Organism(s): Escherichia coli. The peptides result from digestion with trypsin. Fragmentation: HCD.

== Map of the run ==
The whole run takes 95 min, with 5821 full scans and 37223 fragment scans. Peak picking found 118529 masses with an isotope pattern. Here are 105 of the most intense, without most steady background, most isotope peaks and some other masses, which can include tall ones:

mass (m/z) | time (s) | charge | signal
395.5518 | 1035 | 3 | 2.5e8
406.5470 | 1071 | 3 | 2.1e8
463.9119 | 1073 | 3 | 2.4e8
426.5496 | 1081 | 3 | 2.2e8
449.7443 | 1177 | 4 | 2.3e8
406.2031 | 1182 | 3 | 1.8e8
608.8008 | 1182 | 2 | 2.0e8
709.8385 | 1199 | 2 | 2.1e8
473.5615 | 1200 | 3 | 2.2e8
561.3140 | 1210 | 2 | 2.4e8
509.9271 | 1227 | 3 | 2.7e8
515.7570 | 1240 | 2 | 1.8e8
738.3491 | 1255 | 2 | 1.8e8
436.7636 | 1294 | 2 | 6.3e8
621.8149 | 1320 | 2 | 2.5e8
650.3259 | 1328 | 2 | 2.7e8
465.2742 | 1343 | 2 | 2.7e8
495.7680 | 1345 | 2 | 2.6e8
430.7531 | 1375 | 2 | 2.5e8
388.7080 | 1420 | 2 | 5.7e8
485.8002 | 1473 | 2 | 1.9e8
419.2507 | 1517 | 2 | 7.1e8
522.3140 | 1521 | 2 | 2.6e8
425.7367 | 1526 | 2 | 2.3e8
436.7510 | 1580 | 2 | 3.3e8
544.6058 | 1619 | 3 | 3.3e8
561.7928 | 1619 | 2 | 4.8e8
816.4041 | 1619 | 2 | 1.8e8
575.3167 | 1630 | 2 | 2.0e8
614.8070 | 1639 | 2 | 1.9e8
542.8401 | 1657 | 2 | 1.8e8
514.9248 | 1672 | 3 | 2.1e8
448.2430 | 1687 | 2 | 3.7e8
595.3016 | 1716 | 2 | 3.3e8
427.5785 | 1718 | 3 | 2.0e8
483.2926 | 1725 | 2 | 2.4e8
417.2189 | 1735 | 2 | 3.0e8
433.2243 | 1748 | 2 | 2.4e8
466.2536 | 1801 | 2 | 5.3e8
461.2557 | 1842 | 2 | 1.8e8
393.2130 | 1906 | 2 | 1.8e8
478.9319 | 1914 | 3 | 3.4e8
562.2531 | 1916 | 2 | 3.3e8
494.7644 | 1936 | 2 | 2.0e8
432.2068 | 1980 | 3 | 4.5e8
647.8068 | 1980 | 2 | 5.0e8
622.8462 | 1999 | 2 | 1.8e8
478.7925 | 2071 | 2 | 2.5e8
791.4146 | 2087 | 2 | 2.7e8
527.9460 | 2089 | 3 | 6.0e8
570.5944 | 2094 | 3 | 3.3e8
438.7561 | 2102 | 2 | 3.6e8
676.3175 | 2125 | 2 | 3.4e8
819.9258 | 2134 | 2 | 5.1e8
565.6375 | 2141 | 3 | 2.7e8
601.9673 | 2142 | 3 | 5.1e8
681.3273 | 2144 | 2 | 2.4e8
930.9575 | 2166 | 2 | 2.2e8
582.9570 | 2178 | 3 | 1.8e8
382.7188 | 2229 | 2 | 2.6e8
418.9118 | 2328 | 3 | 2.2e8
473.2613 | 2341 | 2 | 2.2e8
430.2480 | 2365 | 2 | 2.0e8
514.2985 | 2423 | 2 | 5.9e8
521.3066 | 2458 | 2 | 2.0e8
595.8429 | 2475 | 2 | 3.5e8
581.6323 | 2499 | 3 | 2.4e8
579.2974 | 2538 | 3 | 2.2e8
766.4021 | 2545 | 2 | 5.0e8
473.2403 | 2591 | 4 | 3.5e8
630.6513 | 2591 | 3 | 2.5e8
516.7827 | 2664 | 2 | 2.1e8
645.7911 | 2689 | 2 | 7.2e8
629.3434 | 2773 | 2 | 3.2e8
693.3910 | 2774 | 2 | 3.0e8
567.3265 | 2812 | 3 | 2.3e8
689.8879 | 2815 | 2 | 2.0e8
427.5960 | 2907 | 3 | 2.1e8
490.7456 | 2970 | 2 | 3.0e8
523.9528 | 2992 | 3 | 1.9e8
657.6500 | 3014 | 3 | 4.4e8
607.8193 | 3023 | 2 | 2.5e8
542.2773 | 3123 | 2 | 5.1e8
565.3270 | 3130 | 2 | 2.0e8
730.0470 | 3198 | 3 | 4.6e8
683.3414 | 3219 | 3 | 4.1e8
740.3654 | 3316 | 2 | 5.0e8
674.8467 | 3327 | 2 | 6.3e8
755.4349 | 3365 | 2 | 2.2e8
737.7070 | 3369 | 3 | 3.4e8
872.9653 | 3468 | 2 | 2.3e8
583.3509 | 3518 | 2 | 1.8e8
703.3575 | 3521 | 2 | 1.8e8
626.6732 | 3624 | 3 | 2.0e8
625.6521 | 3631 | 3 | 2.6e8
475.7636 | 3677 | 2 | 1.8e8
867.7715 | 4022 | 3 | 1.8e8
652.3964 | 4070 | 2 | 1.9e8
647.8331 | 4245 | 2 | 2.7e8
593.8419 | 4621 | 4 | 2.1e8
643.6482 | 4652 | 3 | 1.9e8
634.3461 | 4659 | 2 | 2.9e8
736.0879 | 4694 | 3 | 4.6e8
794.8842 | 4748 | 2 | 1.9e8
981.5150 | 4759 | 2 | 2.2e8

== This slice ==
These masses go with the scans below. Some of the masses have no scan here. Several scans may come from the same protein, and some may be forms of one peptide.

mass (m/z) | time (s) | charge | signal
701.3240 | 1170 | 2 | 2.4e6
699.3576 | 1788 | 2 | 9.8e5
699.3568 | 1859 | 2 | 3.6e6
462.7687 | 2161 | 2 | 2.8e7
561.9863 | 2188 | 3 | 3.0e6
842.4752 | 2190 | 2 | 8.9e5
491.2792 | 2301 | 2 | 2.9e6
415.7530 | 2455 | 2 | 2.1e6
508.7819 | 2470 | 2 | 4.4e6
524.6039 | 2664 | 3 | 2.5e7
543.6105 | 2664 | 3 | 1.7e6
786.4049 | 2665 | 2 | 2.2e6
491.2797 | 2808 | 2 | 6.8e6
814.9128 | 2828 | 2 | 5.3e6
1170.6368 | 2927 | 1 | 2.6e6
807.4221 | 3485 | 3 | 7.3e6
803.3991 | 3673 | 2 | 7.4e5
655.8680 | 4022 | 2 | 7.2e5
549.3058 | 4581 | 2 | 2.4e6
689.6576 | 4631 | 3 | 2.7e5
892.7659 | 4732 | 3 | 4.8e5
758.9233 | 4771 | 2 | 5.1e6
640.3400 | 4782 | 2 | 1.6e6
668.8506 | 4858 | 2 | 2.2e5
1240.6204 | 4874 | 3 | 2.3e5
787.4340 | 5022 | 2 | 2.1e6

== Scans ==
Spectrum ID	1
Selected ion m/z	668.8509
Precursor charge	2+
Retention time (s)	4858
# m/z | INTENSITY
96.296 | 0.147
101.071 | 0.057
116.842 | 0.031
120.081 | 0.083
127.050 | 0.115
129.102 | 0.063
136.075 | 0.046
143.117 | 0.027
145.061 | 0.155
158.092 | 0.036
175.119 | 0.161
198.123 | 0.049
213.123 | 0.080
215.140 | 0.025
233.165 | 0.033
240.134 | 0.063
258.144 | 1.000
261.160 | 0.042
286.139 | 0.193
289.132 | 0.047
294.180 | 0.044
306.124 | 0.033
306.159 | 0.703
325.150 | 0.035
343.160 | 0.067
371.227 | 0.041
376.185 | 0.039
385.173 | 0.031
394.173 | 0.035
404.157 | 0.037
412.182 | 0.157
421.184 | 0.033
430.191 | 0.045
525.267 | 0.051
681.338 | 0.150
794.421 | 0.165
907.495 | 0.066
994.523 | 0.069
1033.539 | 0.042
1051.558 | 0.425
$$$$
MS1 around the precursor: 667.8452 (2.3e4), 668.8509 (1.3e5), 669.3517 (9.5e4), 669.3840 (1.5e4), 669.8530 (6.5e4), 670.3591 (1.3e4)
Plausible peptides:
- [+57.0215]-DLGSLIFIDMR: 55%
- D[+57.0215]LGSLIFIDMR: 10%
- none of these: 35%
Ion assignments, assuming the first: 120.081 is imm F, 145.061 is a1, 158.092 is y1-NH3, 175.119 is y1, 233.165 is IF-CO internal, 258.144 is a2, 261.160 is IF internal, 286.139 is b2, 289.132 is y2-NH3, 306.159 is y2, 325.150 is b3-H2O, 343.160 is b3, 371.227 is LGSL internal, 376.185 is FID internal, 404.157 is y3-NH3, 412.182 is b4-H2O, 421.184 is y3, 430.191 is b4, 525.267 is b5-H2O, 681.338 is y5, 794.421 is y6, 1033.539 is y9-H2O, 1051.558 is y9

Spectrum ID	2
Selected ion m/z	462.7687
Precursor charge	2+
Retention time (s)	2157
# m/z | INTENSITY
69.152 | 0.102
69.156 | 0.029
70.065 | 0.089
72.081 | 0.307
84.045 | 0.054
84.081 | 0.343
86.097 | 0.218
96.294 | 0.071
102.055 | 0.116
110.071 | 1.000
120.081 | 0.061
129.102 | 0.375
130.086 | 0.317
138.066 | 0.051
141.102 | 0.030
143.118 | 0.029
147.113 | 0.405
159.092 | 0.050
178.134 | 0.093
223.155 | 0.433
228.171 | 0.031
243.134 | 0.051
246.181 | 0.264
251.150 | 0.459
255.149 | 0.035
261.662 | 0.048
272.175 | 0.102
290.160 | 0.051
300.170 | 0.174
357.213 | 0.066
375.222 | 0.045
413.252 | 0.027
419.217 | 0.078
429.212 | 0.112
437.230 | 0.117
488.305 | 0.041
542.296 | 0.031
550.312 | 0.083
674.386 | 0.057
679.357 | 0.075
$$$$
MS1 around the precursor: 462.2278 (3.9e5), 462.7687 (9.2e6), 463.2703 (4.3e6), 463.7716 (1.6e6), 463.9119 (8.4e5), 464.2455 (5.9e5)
Plausible peptides:
- HLWLEVK: 99%
Ion assignments: 72.081 is imm V, 84.045 is imm E-H2O, 84.081 is imm K-NH3, 86.097 is imm L/I, 102.055 is imm E, 110.071 is imm H, 129.102 is y1-H2O, 130.086 is y1-NH3, 147.113 is y1, 159.092 is imm W, 223.155 is a2, 228.171 is y2-H2O, 243.134 is LE internal, 246.181 is y2, 251.150 is b2, 272.175 is LW-CO internal, 300.170 is LW internal, 357.213 is y3-H2O, 375.222 is y3, 413.252 is LWL internal, 419.217 is b3-H2O, 429.212 is WLE internal, 437.230 is b3, 488.305 is y4, 542.296 is LWLE internal, 550.312 is b4, 674.386 is y5, 679.357 is b5

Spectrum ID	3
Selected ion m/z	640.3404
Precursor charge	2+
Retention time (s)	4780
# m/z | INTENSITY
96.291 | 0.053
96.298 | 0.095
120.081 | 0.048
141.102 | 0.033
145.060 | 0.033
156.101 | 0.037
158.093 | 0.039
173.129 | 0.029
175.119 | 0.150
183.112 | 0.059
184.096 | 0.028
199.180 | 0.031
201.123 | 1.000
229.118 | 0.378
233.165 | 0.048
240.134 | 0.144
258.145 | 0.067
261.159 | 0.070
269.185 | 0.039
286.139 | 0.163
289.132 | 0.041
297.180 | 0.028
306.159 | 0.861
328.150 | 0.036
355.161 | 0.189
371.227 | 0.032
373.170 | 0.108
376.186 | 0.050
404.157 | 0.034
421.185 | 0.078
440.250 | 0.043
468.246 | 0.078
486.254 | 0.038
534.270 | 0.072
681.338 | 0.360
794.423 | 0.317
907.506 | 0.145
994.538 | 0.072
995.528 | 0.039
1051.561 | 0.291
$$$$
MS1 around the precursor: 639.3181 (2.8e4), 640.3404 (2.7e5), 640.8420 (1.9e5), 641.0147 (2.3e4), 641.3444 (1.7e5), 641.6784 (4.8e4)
Plausible peptides:
- DLGSLIFIDMR: 99%
Ion assignments: 120.081 is imm F, 145.060 is GS internal, 158.093 is y1-NH3, 175.119 is y1, 201.123 is a2, 229.118 is b2, 233.165 is IF-CO internal, 258.145 is a3, 261.159 is IF internal, 286.139 is b3, 289.132 is y2-NH3, 306.159 is y2, 355.161 is b4-H2O, 371.227 is LGSL internal, 373.170 is b4, 376.186 is FID internal, 404.157 is y3-NH3, 421.185 is y3, 468.246 is b5-H2O, 486.254 is b5, 534.270 is y4, 681.338 is y5, 794.423 is y6, 907.506 is y7, 994.538 is y8, 1051.561 is y9

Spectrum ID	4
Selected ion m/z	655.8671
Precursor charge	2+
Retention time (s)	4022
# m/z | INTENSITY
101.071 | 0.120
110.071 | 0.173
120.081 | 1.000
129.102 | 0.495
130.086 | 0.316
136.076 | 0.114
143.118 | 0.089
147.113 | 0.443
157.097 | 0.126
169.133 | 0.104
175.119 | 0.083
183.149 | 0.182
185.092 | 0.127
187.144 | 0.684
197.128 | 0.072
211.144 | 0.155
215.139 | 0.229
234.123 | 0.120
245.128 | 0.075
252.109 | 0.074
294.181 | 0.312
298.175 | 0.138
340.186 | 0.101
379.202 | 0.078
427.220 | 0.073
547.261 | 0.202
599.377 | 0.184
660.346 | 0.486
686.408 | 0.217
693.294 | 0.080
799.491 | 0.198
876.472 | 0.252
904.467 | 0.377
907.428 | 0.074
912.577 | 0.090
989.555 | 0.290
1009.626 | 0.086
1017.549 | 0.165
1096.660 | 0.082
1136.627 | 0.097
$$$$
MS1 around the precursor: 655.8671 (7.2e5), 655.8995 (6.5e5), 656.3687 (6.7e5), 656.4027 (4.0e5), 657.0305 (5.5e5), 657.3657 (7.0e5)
Plausible peptides:
- [+57.0215]-RFGELPFLFK: 50%
- RFGE[+57.0215]LPFLFK: 10%
- none of these: 40%
Ion assignments, assuming the first: 120.081 is imm F, 129.102 is y1-H2O, 130.086 is y1-NH3, 147.113 is y1, 183.149 is LP-CO internal, 211.144 is LP internal, 245.128 is PF internal, 294.181 is y2, 340.186 is ELP internal, 379.202 is b6^2, 547.261 is b4, 660.346 is b5, 876.472 is a7, 904.467 is b7, 989.555 is a8, 1017.549 is b8

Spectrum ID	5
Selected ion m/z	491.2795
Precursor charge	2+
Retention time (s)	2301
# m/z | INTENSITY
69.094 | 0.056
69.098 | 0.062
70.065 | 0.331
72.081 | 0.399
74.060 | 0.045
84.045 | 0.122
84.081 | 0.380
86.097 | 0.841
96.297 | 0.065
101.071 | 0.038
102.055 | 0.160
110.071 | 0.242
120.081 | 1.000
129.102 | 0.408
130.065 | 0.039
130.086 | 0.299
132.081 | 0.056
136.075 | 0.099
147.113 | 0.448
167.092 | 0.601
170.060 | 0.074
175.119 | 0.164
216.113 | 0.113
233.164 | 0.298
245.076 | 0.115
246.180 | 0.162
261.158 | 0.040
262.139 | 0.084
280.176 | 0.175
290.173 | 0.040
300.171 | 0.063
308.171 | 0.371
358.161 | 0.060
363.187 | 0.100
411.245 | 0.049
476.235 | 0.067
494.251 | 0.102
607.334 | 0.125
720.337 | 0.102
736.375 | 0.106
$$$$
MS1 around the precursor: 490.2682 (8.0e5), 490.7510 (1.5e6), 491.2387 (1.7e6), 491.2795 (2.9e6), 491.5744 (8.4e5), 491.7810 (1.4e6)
Plausible peptides:
- H[+57.0215]LWLEVK: 40%
- [+57.0215]-HLWLEVK: 25%
- none of these: 35%
Ion assignments, assuming the first: 72.081 is imm V, 84.045 is imm E-H2O, 84.081 is imm K-NH3, 86.097 is imm L/I, 102.055 is imm E, 110.071 is imm H, 129.102 is y1-H2O, 130.086 is y1-NH3, 147.113 is y1, 167.092 is a1, 246.180 is y2, 280.176 is a2, 300.171 is LW internal, 308.171 is b2, 476.235 is b3-H2O, 494.251 is b3, 607.334 is b4, 736.375 is b5

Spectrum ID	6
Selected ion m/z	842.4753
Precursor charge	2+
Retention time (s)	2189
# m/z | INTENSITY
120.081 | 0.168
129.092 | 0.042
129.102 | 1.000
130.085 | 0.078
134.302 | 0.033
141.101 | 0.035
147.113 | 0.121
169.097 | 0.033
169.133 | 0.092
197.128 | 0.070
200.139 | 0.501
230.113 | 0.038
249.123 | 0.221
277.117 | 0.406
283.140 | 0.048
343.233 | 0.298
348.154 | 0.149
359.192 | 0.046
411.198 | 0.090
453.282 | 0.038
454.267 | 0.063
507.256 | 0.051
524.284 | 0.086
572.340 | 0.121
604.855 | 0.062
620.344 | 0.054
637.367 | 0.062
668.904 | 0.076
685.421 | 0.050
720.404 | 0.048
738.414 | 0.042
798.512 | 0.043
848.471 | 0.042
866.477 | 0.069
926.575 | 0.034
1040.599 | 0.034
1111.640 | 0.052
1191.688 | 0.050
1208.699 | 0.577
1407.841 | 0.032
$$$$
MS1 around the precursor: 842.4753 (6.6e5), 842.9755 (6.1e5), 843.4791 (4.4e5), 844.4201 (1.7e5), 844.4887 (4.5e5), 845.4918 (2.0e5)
Plausible peptides:
- FEAKPANQLLTQPVK: 99%
Ion assignments: 120.081 is imm F, 129.102 is y1-H2O, 130.085 is y1-NH3, 141.101 is PA-CO internal, 147.113 is y1, 169.097 is PA internal, 169.133 is PV-CO internal, 197.128 is PV internal, 200.139 is AK internal, 230.113 is TQ internal, 249.123 is a2, 277.117 is b2, 283.140 is PAN internal, 343.233 is y3, 348.154 is b3, 411.198 is PANQ internal, 453.282 is y4-H2O, 454.267 is y4-NH3, 524.284 is PANQL internal, 572.340 is y5, 604.855 is y11^2, 637.367 is PANQLL internal, 668.904 is y12^2, 685.421 is y6, 798.512 is y7, 926.575 is y8, 1040.599 is y9, 1111.640 is y10, 1191.688 is y11-NH3, 1208.699 is y11, 1407.841 is y13

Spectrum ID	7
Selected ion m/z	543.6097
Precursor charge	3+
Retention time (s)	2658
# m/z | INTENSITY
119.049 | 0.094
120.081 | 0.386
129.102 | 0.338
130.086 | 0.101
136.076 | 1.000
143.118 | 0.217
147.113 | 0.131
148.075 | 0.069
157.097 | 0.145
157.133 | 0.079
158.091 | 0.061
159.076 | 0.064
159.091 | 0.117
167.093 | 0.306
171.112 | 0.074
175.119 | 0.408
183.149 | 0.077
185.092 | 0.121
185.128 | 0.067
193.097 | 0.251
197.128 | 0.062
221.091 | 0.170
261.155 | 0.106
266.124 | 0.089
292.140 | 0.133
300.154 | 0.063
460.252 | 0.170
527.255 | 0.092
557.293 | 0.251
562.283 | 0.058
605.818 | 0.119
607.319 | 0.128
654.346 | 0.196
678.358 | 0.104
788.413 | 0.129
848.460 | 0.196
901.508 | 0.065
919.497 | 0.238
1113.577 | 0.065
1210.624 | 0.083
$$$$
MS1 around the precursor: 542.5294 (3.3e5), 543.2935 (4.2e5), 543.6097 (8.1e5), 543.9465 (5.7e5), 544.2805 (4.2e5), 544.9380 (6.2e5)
Plausible peptides:
- YGTPPH[+57.0215]AGLAFGLDR: 90%
Ion assignments: 120.081 is imm F, 136.076 is imm Y, 143.118 is GL-CO internal, 157.133 is LA-CO internal, 158.091 is y1-NH3, 159.076 is GT internal, 171.112 is GL internal, 175.119 is y1, 185.128 is LA internal, 193.097 is a2, 221.091 is b2, 266.124 is H[+57.0215]A internal, 292.140 is PH[+57.0215] internal, 460.252 is y4, 557.293 is y10^2, 605.818 is y11^2, 607.319 is y5, 654.346 is y12^2, 678.358 is y6, 848.460 is y8, 919.497 is y9, 1113.577 is y10, 1210.624 is y11

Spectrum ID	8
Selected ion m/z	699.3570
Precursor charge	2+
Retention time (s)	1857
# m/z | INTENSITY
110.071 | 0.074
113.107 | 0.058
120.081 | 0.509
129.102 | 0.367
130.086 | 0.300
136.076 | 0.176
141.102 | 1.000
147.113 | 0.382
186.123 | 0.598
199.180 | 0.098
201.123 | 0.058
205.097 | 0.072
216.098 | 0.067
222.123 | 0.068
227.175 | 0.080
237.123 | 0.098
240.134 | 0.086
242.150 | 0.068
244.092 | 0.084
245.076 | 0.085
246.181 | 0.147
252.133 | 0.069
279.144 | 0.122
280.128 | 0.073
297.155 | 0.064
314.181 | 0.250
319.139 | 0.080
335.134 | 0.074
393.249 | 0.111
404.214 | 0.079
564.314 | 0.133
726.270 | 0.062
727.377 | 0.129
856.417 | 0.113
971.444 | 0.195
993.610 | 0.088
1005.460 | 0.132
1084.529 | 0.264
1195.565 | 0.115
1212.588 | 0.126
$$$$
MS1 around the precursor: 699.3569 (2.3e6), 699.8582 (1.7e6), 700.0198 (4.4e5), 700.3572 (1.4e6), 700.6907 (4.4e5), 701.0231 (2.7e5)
Plausible peptides:
- [+57.0215]-KQIDEYGNFVK: 80%
- K[+57.0215]QIDEYGNFVK: 10%
Ion assignments, assuming the first: 120.081 is imm F, 129.102 is y1-H2O, 130.086 is y1-NH3, 136.076 is imm Y, 147.113 is y1, 186.123 is b1, 242.150 is QI internal, 245.076 is DE internal, 246.181 is y2, 297.155 is b2-NH3, 314.181 is b2, 319.139 is GNF internal, 335.134 is YGN internal, 393.249 is y3, 564.314 is y5, 727.377 is y6, 856.417 is y7, 971.444 is y8, 1005.460 is b8, 1084.529 is y9, 1195.565 is y10-NH3, 1212.588 is y10

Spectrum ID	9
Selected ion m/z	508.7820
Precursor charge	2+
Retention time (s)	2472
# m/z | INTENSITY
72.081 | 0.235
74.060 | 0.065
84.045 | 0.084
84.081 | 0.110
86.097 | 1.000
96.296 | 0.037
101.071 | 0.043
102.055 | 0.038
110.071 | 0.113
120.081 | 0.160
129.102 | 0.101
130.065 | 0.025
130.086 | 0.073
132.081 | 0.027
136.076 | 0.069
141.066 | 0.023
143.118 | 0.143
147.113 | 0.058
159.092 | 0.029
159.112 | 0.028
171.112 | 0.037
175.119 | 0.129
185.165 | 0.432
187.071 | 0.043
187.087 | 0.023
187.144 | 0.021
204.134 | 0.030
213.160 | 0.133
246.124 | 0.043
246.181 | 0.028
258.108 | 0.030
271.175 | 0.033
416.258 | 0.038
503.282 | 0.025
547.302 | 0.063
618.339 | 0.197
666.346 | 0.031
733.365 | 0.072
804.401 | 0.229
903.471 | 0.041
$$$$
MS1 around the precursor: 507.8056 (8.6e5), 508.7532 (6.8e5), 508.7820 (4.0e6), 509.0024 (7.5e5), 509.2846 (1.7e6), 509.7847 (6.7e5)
Plausible peptides:
- IVADAMGALR: 99%
Ion assignments: 72.081 is imm V, 86.097 is imm L/I, 143.118 is VA-CO internal, 171.112 is VA internal, 175.119 is y1, 185.165 is a2, 187.071 is AD internal, 213.160 is b2, 258.108 is ADA internal, 271.175 is y2-NH3, 416.258 is y4, 547.302 is y5, 618.339 is y6, 733.365 is y7, 804.401 is y8, 903.471 is y9

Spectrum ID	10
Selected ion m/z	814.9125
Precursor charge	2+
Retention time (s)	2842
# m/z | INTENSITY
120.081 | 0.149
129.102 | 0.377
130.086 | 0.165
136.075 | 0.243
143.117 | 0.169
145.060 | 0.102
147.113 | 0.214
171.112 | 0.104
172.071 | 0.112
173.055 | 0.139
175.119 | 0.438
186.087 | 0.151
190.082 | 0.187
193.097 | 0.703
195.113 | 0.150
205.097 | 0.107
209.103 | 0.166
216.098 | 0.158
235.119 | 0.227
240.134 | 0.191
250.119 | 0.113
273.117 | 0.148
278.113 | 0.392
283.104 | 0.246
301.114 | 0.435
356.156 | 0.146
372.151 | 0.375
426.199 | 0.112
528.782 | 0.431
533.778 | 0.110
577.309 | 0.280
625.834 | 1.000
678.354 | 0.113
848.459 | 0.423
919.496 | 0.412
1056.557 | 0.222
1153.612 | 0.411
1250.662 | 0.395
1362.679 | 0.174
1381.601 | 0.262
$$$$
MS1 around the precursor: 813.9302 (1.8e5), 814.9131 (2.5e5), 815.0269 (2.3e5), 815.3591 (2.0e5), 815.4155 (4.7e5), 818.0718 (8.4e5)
The same neutral mass as scan 7, at another charge, but 3 min later. A modification may sit on another residue here, which would move the fragments between the two sites. Recurring here: that scan's y1, y6, y8 and y9.
Plausible peptides:
- [+57.0215]-YGTPPHAGLAFGLDR: 70%
- none of these: 30%
Ion assignments: 120.081 is imm F, 136.075 is imm Y, 143.117 is GL-CO internal, 171.112 is GL internal, 175.119 is y1, 193.097 is a1, 195.113 is PP internal, 205.097 is FG internal, 209.103 is HA internal, 235.119 is PH internal, 250.119 is a2, 273.117 is y2-NH3, 278.113 is b2, 528.782 is y10^2, 577.309 is y11^2, 625.834 is y12^2, 678.354 is y6, 848.459 is y8, 919.496 is y9, 1056.557 is y10, 1153.612 is y11, 1250.662 is y12

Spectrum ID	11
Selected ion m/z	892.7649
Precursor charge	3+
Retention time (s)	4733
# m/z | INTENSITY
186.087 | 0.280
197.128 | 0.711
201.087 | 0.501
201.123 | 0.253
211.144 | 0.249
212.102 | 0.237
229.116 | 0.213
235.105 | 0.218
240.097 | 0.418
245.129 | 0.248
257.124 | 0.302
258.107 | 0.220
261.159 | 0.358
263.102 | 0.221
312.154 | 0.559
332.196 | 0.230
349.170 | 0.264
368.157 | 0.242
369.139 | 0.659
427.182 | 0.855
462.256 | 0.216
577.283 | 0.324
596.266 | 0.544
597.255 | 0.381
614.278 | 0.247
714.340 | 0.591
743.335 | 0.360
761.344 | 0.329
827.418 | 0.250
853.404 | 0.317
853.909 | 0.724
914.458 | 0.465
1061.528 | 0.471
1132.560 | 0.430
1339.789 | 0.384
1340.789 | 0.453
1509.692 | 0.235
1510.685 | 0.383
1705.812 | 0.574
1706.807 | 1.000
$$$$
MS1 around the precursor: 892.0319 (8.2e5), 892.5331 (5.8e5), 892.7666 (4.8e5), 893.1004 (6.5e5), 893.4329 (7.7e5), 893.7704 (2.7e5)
Plausible peptides:
- QGAELDFPIPVDDFAFSLHDLSDK: 99%
Ion assignments: 186.087 is b2, 197.128 is PV internal, 201.087 is AE internal, 201.123 is SL internal, 211.144 is PI internal, 229.116 is LD internal, 235.105 is FS internal, 240.097 is b3-NH3, 245.129 is FP internal, 257.124 is b3, 258.107 is GAE internal, 263.102 is DF internal, 312.154 is PVD internal, 349.170 is y3, 368.157 is b4-H2O, 369.139 is b4-NH3, 427.182 is PVDD internal, 462.256 is y4, 577.283 is y5, 596.266 is b6-H2O, 597.255 is b6-NH3, 614.278 is b6, 714.340 is y6, 743.335 is b7-H2O, 761.344 is b7, 827.418 is y7, 853.404 is y15^2, 914.458 is y8, 1061.528 is y9, 1132.560 is y10, 1509.692 is y13, 1510.685 is y13 isotope, 1705.812 is y15, 1706.807 is y15 isotope

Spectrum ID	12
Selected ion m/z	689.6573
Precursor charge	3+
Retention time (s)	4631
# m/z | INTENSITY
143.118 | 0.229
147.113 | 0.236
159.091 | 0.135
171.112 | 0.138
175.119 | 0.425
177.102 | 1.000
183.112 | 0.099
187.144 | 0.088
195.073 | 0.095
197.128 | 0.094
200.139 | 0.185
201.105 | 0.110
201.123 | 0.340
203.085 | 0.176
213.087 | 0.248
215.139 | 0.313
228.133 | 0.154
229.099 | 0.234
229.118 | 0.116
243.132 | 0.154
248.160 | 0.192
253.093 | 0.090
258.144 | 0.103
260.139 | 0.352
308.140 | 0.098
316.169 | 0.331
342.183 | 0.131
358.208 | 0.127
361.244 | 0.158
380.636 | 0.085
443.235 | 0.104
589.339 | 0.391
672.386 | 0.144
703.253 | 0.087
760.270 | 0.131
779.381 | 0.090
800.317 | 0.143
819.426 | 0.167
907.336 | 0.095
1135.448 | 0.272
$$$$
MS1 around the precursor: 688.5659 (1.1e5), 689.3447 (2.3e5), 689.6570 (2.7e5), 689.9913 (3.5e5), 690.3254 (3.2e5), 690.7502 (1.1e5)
Plausible peptides:
- [+57.0215]-FMDDHGFLDIETPMLTK: 65%
- none of these: 35%
Ion assignments: 147.113 is y1, 177.102 is a1, 248.160 is y2, 308.140 is a2, 342.183 is PML internal, 361.244 is y3, 380.636 is b6^2, 443.235 is TPML internal, 589.339 is y5, 703.253 is b5, 760.270 is b6, 819.426 is y7, 907.336 is b7, 1135.448 is b9

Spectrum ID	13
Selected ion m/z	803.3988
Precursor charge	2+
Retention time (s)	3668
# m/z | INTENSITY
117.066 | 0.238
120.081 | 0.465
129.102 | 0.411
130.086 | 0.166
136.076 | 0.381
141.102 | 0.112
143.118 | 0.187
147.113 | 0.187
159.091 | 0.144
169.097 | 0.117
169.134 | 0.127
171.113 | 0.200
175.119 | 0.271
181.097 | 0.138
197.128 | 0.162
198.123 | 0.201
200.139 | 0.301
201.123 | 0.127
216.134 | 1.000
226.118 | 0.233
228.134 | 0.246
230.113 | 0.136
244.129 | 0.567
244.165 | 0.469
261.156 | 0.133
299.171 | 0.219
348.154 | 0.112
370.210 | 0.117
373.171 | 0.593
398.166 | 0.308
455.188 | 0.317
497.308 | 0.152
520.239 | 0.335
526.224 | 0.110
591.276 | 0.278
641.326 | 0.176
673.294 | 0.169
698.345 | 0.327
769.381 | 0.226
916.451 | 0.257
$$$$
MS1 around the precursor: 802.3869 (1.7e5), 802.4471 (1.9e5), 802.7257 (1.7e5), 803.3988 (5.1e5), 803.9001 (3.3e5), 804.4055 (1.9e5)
Plausible peptides:
- [+57.0215]-SVEFAVFAGPANDPK: 75%
- none of these: 25%
Ion assignments: 117.066 is a1, 120.081 is imm F, 129.102 is y1-H2O, 130.086 is y1-NH3, 141.102 is PA-CO internal, 143.118 is AV-CO internal, 147.113 is y1, 169.097 is PA internal, 171.113 is AV internal, 216.134 is a2, 226.118 is b2-H2O, 244.129 is b2, 244.165 is y2, 348.154 is EFA internal, 373.171 is b3, 398.166 is PAND internal, 520.239 is b4, 591.276 is b5, 641.326 is y6, 698.345 is y7, 769.381 is y8, 916.451 is y9

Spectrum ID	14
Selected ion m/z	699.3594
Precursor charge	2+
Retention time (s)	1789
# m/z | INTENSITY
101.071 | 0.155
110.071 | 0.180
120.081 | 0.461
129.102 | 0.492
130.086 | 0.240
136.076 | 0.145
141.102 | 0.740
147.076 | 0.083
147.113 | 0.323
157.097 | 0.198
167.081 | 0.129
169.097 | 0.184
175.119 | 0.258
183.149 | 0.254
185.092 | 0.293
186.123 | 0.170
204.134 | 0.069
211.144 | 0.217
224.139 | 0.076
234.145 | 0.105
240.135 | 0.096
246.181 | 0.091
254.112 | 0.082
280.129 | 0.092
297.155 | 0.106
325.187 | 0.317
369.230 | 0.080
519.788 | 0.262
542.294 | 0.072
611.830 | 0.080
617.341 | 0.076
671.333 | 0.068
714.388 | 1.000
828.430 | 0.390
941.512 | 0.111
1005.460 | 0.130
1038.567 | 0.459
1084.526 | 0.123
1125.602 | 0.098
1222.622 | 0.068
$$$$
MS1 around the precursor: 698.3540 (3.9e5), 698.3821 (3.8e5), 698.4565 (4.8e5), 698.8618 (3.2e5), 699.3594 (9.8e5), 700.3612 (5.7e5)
Plausible peptides:
- K[+57.0215]QIDEYGNFVK: 65%
- [+57.0215]-KQIDEYGNFVK: 25%
Ion assignments, assuming the first: 101.071 is imm Q, 120.081 is imm F, 129.102 is y1-H2O, 130.086 is y1-NH3, 136.076 is imm Y, 147.113 is y1, 246.181 is y2, 297.155 is b2-NH3, 542.294 is b4, 671.333 is b5, 1005.460 is b8, 1084.526 is y9

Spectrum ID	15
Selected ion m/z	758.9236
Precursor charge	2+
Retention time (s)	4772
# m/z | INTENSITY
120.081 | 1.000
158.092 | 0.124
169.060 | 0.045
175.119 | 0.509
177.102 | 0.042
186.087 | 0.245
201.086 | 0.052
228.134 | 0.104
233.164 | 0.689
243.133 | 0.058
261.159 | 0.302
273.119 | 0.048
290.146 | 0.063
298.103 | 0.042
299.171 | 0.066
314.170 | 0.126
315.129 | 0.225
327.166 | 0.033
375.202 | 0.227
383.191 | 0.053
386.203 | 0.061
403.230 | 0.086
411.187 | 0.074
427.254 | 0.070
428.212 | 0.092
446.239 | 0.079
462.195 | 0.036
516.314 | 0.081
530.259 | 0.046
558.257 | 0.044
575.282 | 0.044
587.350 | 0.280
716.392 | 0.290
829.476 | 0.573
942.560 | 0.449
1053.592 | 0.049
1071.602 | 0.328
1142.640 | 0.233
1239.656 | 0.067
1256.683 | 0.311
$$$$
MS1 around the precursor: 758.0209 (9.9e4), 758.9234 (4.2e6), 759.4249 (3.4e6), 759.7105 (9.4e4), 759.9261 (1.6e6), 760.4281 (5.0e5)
Plausible peptides:
- FLNAEIIEAILDR: 99%
Ion assignments: 120.081 is imm F, 158.092 is y1-NH3, 175.119 is y1, 186.087 is NA internal, 201.086 is AE internal, 228.134 is LN internal, 233.164 is a2, 243.133 is EI internal, 261.159 is b2, 273.119 is y2-NH3, 290.146 is y2, 299.171 is LNA internal, 314.170 is AEI internal, 315.129 is NAE internal, 375.202 is b3, 386.203 is y3-NH3, 403.230 is y3, 427.254 is AEII internal, 428.212 is LNAE internal, 446.239 is b4, 516.314 is y4, 558.257 is b5-NH3, 575.282 is b5, 587.350 is y5, 716.392 is y6, 829.476 is y7, 942.560 is y8, 1053.592 is y9-H2O, 1071.602 is y9, 1142.640 is y10, 1239.656 is y11-NH3, 1256.683 is y11

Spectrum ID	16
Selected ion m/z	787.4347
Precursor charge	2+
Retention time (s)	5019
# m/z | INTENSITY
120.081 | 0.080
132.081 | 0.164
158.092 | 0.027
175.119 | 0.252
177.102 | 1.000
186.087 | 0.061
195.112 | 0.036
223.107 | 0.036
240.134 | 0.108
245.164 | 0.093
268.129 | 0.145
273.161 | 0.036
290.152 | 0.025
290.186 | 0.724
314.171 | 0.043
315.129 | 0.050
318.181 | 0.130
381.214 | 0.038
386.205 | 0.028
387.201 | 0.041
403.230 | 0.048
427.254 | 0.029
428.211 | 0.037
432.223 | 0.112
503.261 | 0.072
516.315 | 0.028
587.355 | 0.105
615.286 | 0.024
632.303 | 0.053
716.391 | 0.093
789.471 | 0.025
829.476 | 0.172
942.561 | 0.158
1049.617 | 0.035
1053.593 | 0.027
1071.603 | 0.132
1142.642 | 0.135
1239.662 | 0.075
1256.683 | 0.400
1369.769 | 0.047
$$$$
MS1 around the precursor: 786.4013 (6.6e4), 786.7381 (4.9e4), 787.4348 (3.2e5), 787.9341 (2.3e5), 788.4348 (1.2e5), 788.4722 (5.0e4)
Against scan 15, this peptide measures about 57.02 Da heavier. Shared peaks include that scan's y4, y5, y6, y7, y8, y9, y10 and y11. Moved by the same mass: that scan's b2 to 318.181, b3 to 432.223, b4 to 503.261, b5 to 632.303.
Plausible peptides:
- [+57.0215]-FLNAEIIEAILDR: 80%
- none of these: 20%
Ion assignments: 120.081 is imm F, 158.092 is y1-NH3, 175.119 is y1, 177.102 is a1, 186.087 is NA internal, 290.186 is a2, 314.171 is AEI internal, 315.129 is NAE internal, 318.181 is b2, 386.205 is y3-NH3, 403.230 is y3, 427.254 is AEII internal, 428.211 is LNAE internal, 432.223 is b3, 503.261 is b4, 516.315 is y4, 587.355 is y5, 632.303 is b5, 716.391 is y6, 829.476 is y7, 942.561 is y8, 1053.593 is y9-H2O, 1071.603 is y9, 1142.642 is y10, 1239.662 is y11-NH3, 1256.683 is y11, 1369.769 is y12

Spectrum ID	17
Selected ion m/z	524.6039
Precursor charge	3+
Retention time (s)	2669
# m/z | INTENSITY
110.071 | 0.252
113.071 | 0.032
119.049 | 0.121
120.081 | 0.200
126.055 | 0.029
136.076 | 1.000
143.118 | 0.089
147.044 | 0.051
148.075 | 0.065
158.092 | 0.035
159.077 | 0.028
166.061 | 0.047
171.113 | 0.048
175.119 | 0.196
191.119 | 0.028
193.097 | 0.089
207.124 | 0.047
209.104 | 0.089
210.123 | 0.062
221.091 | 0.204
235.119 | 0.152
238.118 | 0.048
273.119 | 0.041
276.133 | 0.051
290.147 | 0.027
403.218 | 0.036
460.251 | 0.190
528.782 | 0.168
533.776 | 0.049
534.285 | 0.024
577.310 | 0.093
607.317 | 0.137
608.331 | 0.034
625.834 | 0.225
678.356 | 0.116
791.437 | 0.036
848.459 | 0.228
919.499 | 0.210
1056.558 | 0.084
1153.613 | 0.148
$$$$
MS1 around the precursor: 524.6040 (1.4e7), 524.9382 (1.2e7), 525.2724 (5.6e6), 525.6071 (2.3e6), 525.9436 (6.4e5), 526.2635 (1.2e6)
Compared with scan 7, the neutral mass is about 57.02 Da lighter. Recurring here: that scan's b2, y1, y4, y5, y6, y8 and y9. Moved by the same mass, divided by the ion's charge: that scan's y10 to 1056.558, y10^2 to 528.782, y11 to 1153.613, y11^2 to 577.310, y12^2 to 625.834.
Plausible peptides:
- YGTPPHAGLAFGLDR: 99%
Ion assignments: 110.071 is imm H, 120.081 is imm F, 136.076 is imm Y, 143.118 is GL-CO internal, 158.092 is y1-NH3, 159.077 is GT internal, 171.113 is GL internal, 175.119 is y1, 193.097 is a2, 207.124 is PH-CO internal, 209.104 is HA internal, 221.091 is b2, 235.119 is PH internal, 273.119 is y2-NH3, 276.133 is AFG internal, 290.147 is y2, 460.251 is y4, 528.782 is y10^2, 577.310 is y11^2, 607.317 is y5, 625.834 is y12^2, 678.356 is y6, 791.437 is y7, 848.459 is y8, 919.499 is y9, 1056.558 is y10, 1153.613 is y11

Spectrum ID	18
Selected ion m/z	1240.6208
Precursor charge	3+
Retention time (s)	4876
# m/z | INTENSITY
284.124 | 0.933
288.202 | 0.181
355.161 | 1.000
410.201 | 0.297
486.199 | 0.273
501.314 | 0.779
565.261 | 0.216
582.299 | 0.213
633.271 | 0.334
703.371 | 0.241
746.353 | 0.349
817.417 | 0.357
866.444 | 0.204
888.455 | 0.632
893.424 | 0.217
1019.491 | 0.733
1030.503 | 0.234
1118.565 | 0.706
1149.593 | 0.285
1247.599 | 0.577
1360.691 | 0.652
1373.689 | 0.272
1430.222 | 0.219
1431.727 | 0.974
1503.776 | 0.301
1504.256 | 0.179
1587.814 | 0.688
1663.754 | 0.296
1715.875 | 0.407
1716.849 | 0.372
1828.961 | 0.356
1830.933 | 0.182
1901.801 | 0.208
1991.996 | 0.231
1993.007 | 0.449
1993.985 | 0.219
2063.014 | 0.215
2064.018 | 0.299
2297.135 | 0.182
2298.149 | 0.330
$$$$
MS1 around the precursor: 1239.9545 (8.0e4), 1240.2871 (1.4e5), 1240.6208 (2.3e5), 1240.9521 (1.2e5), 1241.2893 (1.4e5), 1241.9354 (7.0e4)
Plausible peptides:
- LNPGEAMFLFAETPHAYLQ[+0.9840]GVALEVMANSDNVLR at M+1: 85%
- LNPGEAMFLFAETPHAYLQGVALEVMANSDNVLR at M+2: 5%
Ion assignments, assuming the first: 284.124 is PGE internal, 288.202 is y2, 355.161 is PGEA internal, 486.199 is PGEAM internal, 501.314 is y4, 565.261 is b6-NH3, 582.299 is b6, 633.271 is PGEAMF internal, 703.371 is y6, 817.417 is y7, 888.455 is y8, 1019.491 is y9, 1118.565 is y10, 1149.593 is y21^2, 1247.599 is y11, 1360.691 is y12, 1373.689 is y25^2, 1430.222 is y26^2, 1431.727 is y13, 1503.776 is y27^2, 1587.814 is y15, 1716.849 is y16, 1993.007 is y18, 2064.018 is y19, 2298.149 is y21

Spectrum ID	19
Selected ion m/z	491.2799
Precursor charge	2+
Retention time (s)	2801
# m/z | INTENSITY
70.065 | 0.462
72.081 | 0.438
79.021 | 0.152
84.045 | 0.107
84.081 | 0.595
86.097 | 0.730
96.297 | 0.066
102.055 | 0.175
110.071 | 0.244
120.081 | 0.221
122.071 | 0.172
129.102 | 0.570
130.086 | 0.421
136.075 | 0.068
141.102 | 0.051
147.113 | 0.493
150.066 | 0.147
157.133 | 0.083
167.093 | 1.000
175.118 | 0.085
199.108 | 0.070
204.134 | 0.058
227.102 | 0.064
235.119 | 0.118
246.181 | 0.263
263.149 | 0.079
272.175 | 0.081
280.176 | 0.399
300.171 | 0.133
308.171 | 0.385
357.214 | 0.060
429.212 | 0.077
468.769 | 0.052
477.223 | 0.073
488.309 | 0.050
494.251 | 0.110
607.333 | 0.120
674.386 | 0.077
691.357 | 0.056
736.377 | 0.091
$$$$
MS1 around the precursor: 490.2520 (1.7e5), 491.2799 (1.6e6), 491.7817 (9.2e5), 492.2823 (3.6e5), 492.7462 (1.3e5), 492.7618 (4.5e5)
Plausible peptides:
- [+57.0215]-HLWLEVK: 35%
- H[+57.0215]LWLEVK: 25%
- none of these: 40%
Ion assignments, assuming the first: 72.081 is imm V, 84.045 is imm E-H2O, 84.081 is imm K-NH3, 86.097 is imm L/I, 102.055 is imm E, 110.071 is imm H, 129.102 is y1-H2O, 130.086 is y1-NH3, 147.113 is y1, 167.093 is a1, 246.181 is y2, 272.175 is LW-CO internal, 280.176 is a2, 300.171 is LW internal, 308.171 is b2, 357.214 is y3-H2O, 429.212 is WLE internal, 488.309 is y4, 494.251 is b3, 607.333 is b4, 674.386 is y5, 736.377 is b5

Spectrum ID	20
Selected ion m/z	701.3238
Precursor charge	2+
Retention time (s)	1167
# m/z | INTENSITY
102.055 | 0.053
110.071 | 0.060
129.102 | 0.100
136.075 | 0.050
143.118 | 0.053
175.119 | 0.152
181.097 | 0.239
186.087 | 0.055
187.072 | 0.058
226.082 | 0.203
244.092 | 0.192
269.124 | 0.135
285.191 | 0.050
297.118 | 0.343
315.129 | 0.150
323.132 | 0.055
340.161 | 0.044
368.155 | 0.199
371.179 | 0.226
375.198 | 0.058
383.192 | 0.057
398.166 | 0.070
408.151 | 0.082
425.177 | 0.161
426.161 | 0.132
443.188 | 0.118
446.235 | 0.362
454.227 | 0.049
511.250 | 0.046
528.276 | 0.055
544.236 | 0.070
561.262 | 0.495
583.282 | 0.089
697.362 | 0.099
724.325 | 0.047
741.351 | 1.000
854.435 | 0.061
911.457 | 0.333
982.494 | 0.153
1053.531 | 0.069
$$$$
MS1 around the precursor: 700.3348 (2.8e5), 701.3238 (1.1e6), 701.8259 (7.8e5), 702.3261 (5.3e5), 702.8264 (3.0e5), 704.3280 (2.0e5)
Plausible peptides: no confident match

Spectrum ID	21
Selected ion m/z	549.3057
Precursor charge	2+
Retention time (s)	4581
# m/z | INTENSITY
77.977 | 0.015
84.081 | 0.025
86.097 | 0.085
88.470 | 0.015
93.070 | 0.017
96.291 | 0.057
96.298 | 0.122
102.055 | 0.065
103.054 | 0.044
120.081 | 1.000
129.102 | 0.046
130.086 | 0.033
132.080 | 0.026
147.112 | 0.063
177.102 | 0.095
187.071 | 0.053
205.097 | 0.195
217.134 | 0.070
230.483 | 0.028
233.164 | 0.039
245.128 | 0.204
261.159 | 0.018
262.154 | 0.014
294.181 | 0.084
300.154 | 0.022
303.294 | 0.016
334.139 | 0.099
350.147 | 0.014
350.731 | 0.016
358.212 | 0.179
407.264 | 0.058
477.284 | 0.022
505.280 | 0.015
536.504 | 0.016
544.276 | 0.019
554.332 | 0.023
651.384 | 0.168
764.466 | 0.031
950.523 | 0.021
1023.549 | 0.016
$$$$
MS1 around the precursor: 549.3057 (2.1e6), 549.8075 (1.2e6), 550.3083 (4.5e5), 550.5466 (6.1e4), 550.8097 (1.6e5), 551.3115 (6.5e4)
Plausible peptides:
- FGELPFLFK: 99%
Ion assignments: 84.081 is imm K-NH3, 86.097 is imm L/I, 102.055 is imm E, 120.081 is imm F, 129.102 is y1-H2O, 130.086 is y1-NH3, 147.112 is y1, 177.102 is a2, 187.071 is GE internal, 205.097 is b2, 217.134 is PF-CO internal, 233.164 is FL-CO internal, 245.128 is PF internal, 261.159 is FL internal, 294.181 is y2, 300.154 is GEL internal, 334.139 is b3, 358.212 is LPF internal, 407.264 is y3, 505.280 is PFLF internal, 544.276 is b5, 554.332 is y4, 651.384 is y5, 764.466 is y6, 950.523 is y8

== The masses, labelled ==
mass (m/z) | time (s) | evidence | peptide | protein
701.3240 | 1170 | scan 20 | not assigned | -
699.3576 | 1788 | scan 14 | K[+57.0215]QIDEYGNFVK (site uncertain) | aspS
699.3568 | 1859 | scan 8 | [+57.0215]-KQIDEYGNFVK (site uncertain) | aspS
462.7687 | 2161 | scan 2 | HLWLEVK | aspS
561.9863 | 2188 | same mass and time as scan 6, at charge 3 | FEAKPANQLLTQPVK | manA
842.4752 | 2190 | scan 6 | FEAKPANQLLTQPVK | manA
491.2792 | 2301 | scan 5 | H[+57.0215]LWLEVK (only a guess) | aspS, if the peptide is right
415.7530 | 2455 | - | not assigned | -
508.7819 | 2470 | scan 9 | IVADAMGALR | aspS
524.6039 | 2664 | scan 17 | YGTPPHAGLAFGLDR | aspS
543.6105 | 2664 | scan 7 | YGTPPH[+57.0215]AGLAFGLDR | aspS
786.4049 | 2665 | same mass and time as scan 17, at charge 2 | YGTPPHAGLAFGLDR | aspS
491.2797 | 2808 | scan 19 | [+57.0215]-HLWLEVK (only a guess) | aspS, if the peptide is right
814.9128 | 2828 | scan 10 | [+57.0215]-YGTPPHAGLAFGLDR (uncertain) | aspS, if the peptide is right
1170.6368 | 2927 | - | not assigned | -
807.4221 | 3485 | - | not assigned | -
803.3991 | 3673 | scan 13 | [+57.0215]-SVEFAVFAGPANDPK (uncertain) | aspS, if the peptide is right
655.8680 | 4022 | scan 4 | [+57.0215]-RFGELPFLFK (uncertain) | manA, if the peptide is right
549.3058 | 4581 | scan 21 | FGELPFLFK | manA
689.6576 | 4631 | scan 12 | [+57.0215]-FMDDHGFLDIETPMLTK (uncertain) | aspS, if the peptide is right
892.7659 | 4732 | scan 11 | QGAELDFPIPVDDFAFSLHDLSDK | manA
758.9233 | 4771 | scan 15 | FLNAEIIEAILDR | aspS
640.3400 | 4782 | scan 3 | DLGSLIFIDMR | aspS
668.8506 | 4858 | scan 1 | [+57.0215]-DLGSLIFIDMR (uncertain) | aspS, if the peptide is right
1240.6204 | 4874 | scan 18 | LNPGEAMFLFAETPHAYLQ[+0.9840]GVALEVMANSDNVLR at M+1 | manA
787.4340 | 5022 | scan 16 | [+57.0215]-FLNAEIIEAILDR (uncertain) | aspS, if the peptide is right

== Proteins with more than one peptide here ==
- Scans 2, 3, 7, 8, 9, 14, 15 and 17: 6 peptides of Aspartate--tRNA ligase (aspS, Q8XCI7). These scans cover residues 29-39, 254-260, 332-342, 371-383, 401-410 and 523-537 of its 590 residues. Scans 1, 5, 10, 12, 13, 16 and 19 may belong here too.
- Scans 6, 11, 18 and 21: 4 peptides of Mannose-6-phosphate isomerase (manA, P00946). These scans cover residues 78-86, 241-274 and 293-331 of its 391 residues. Scan 4 may belong here too.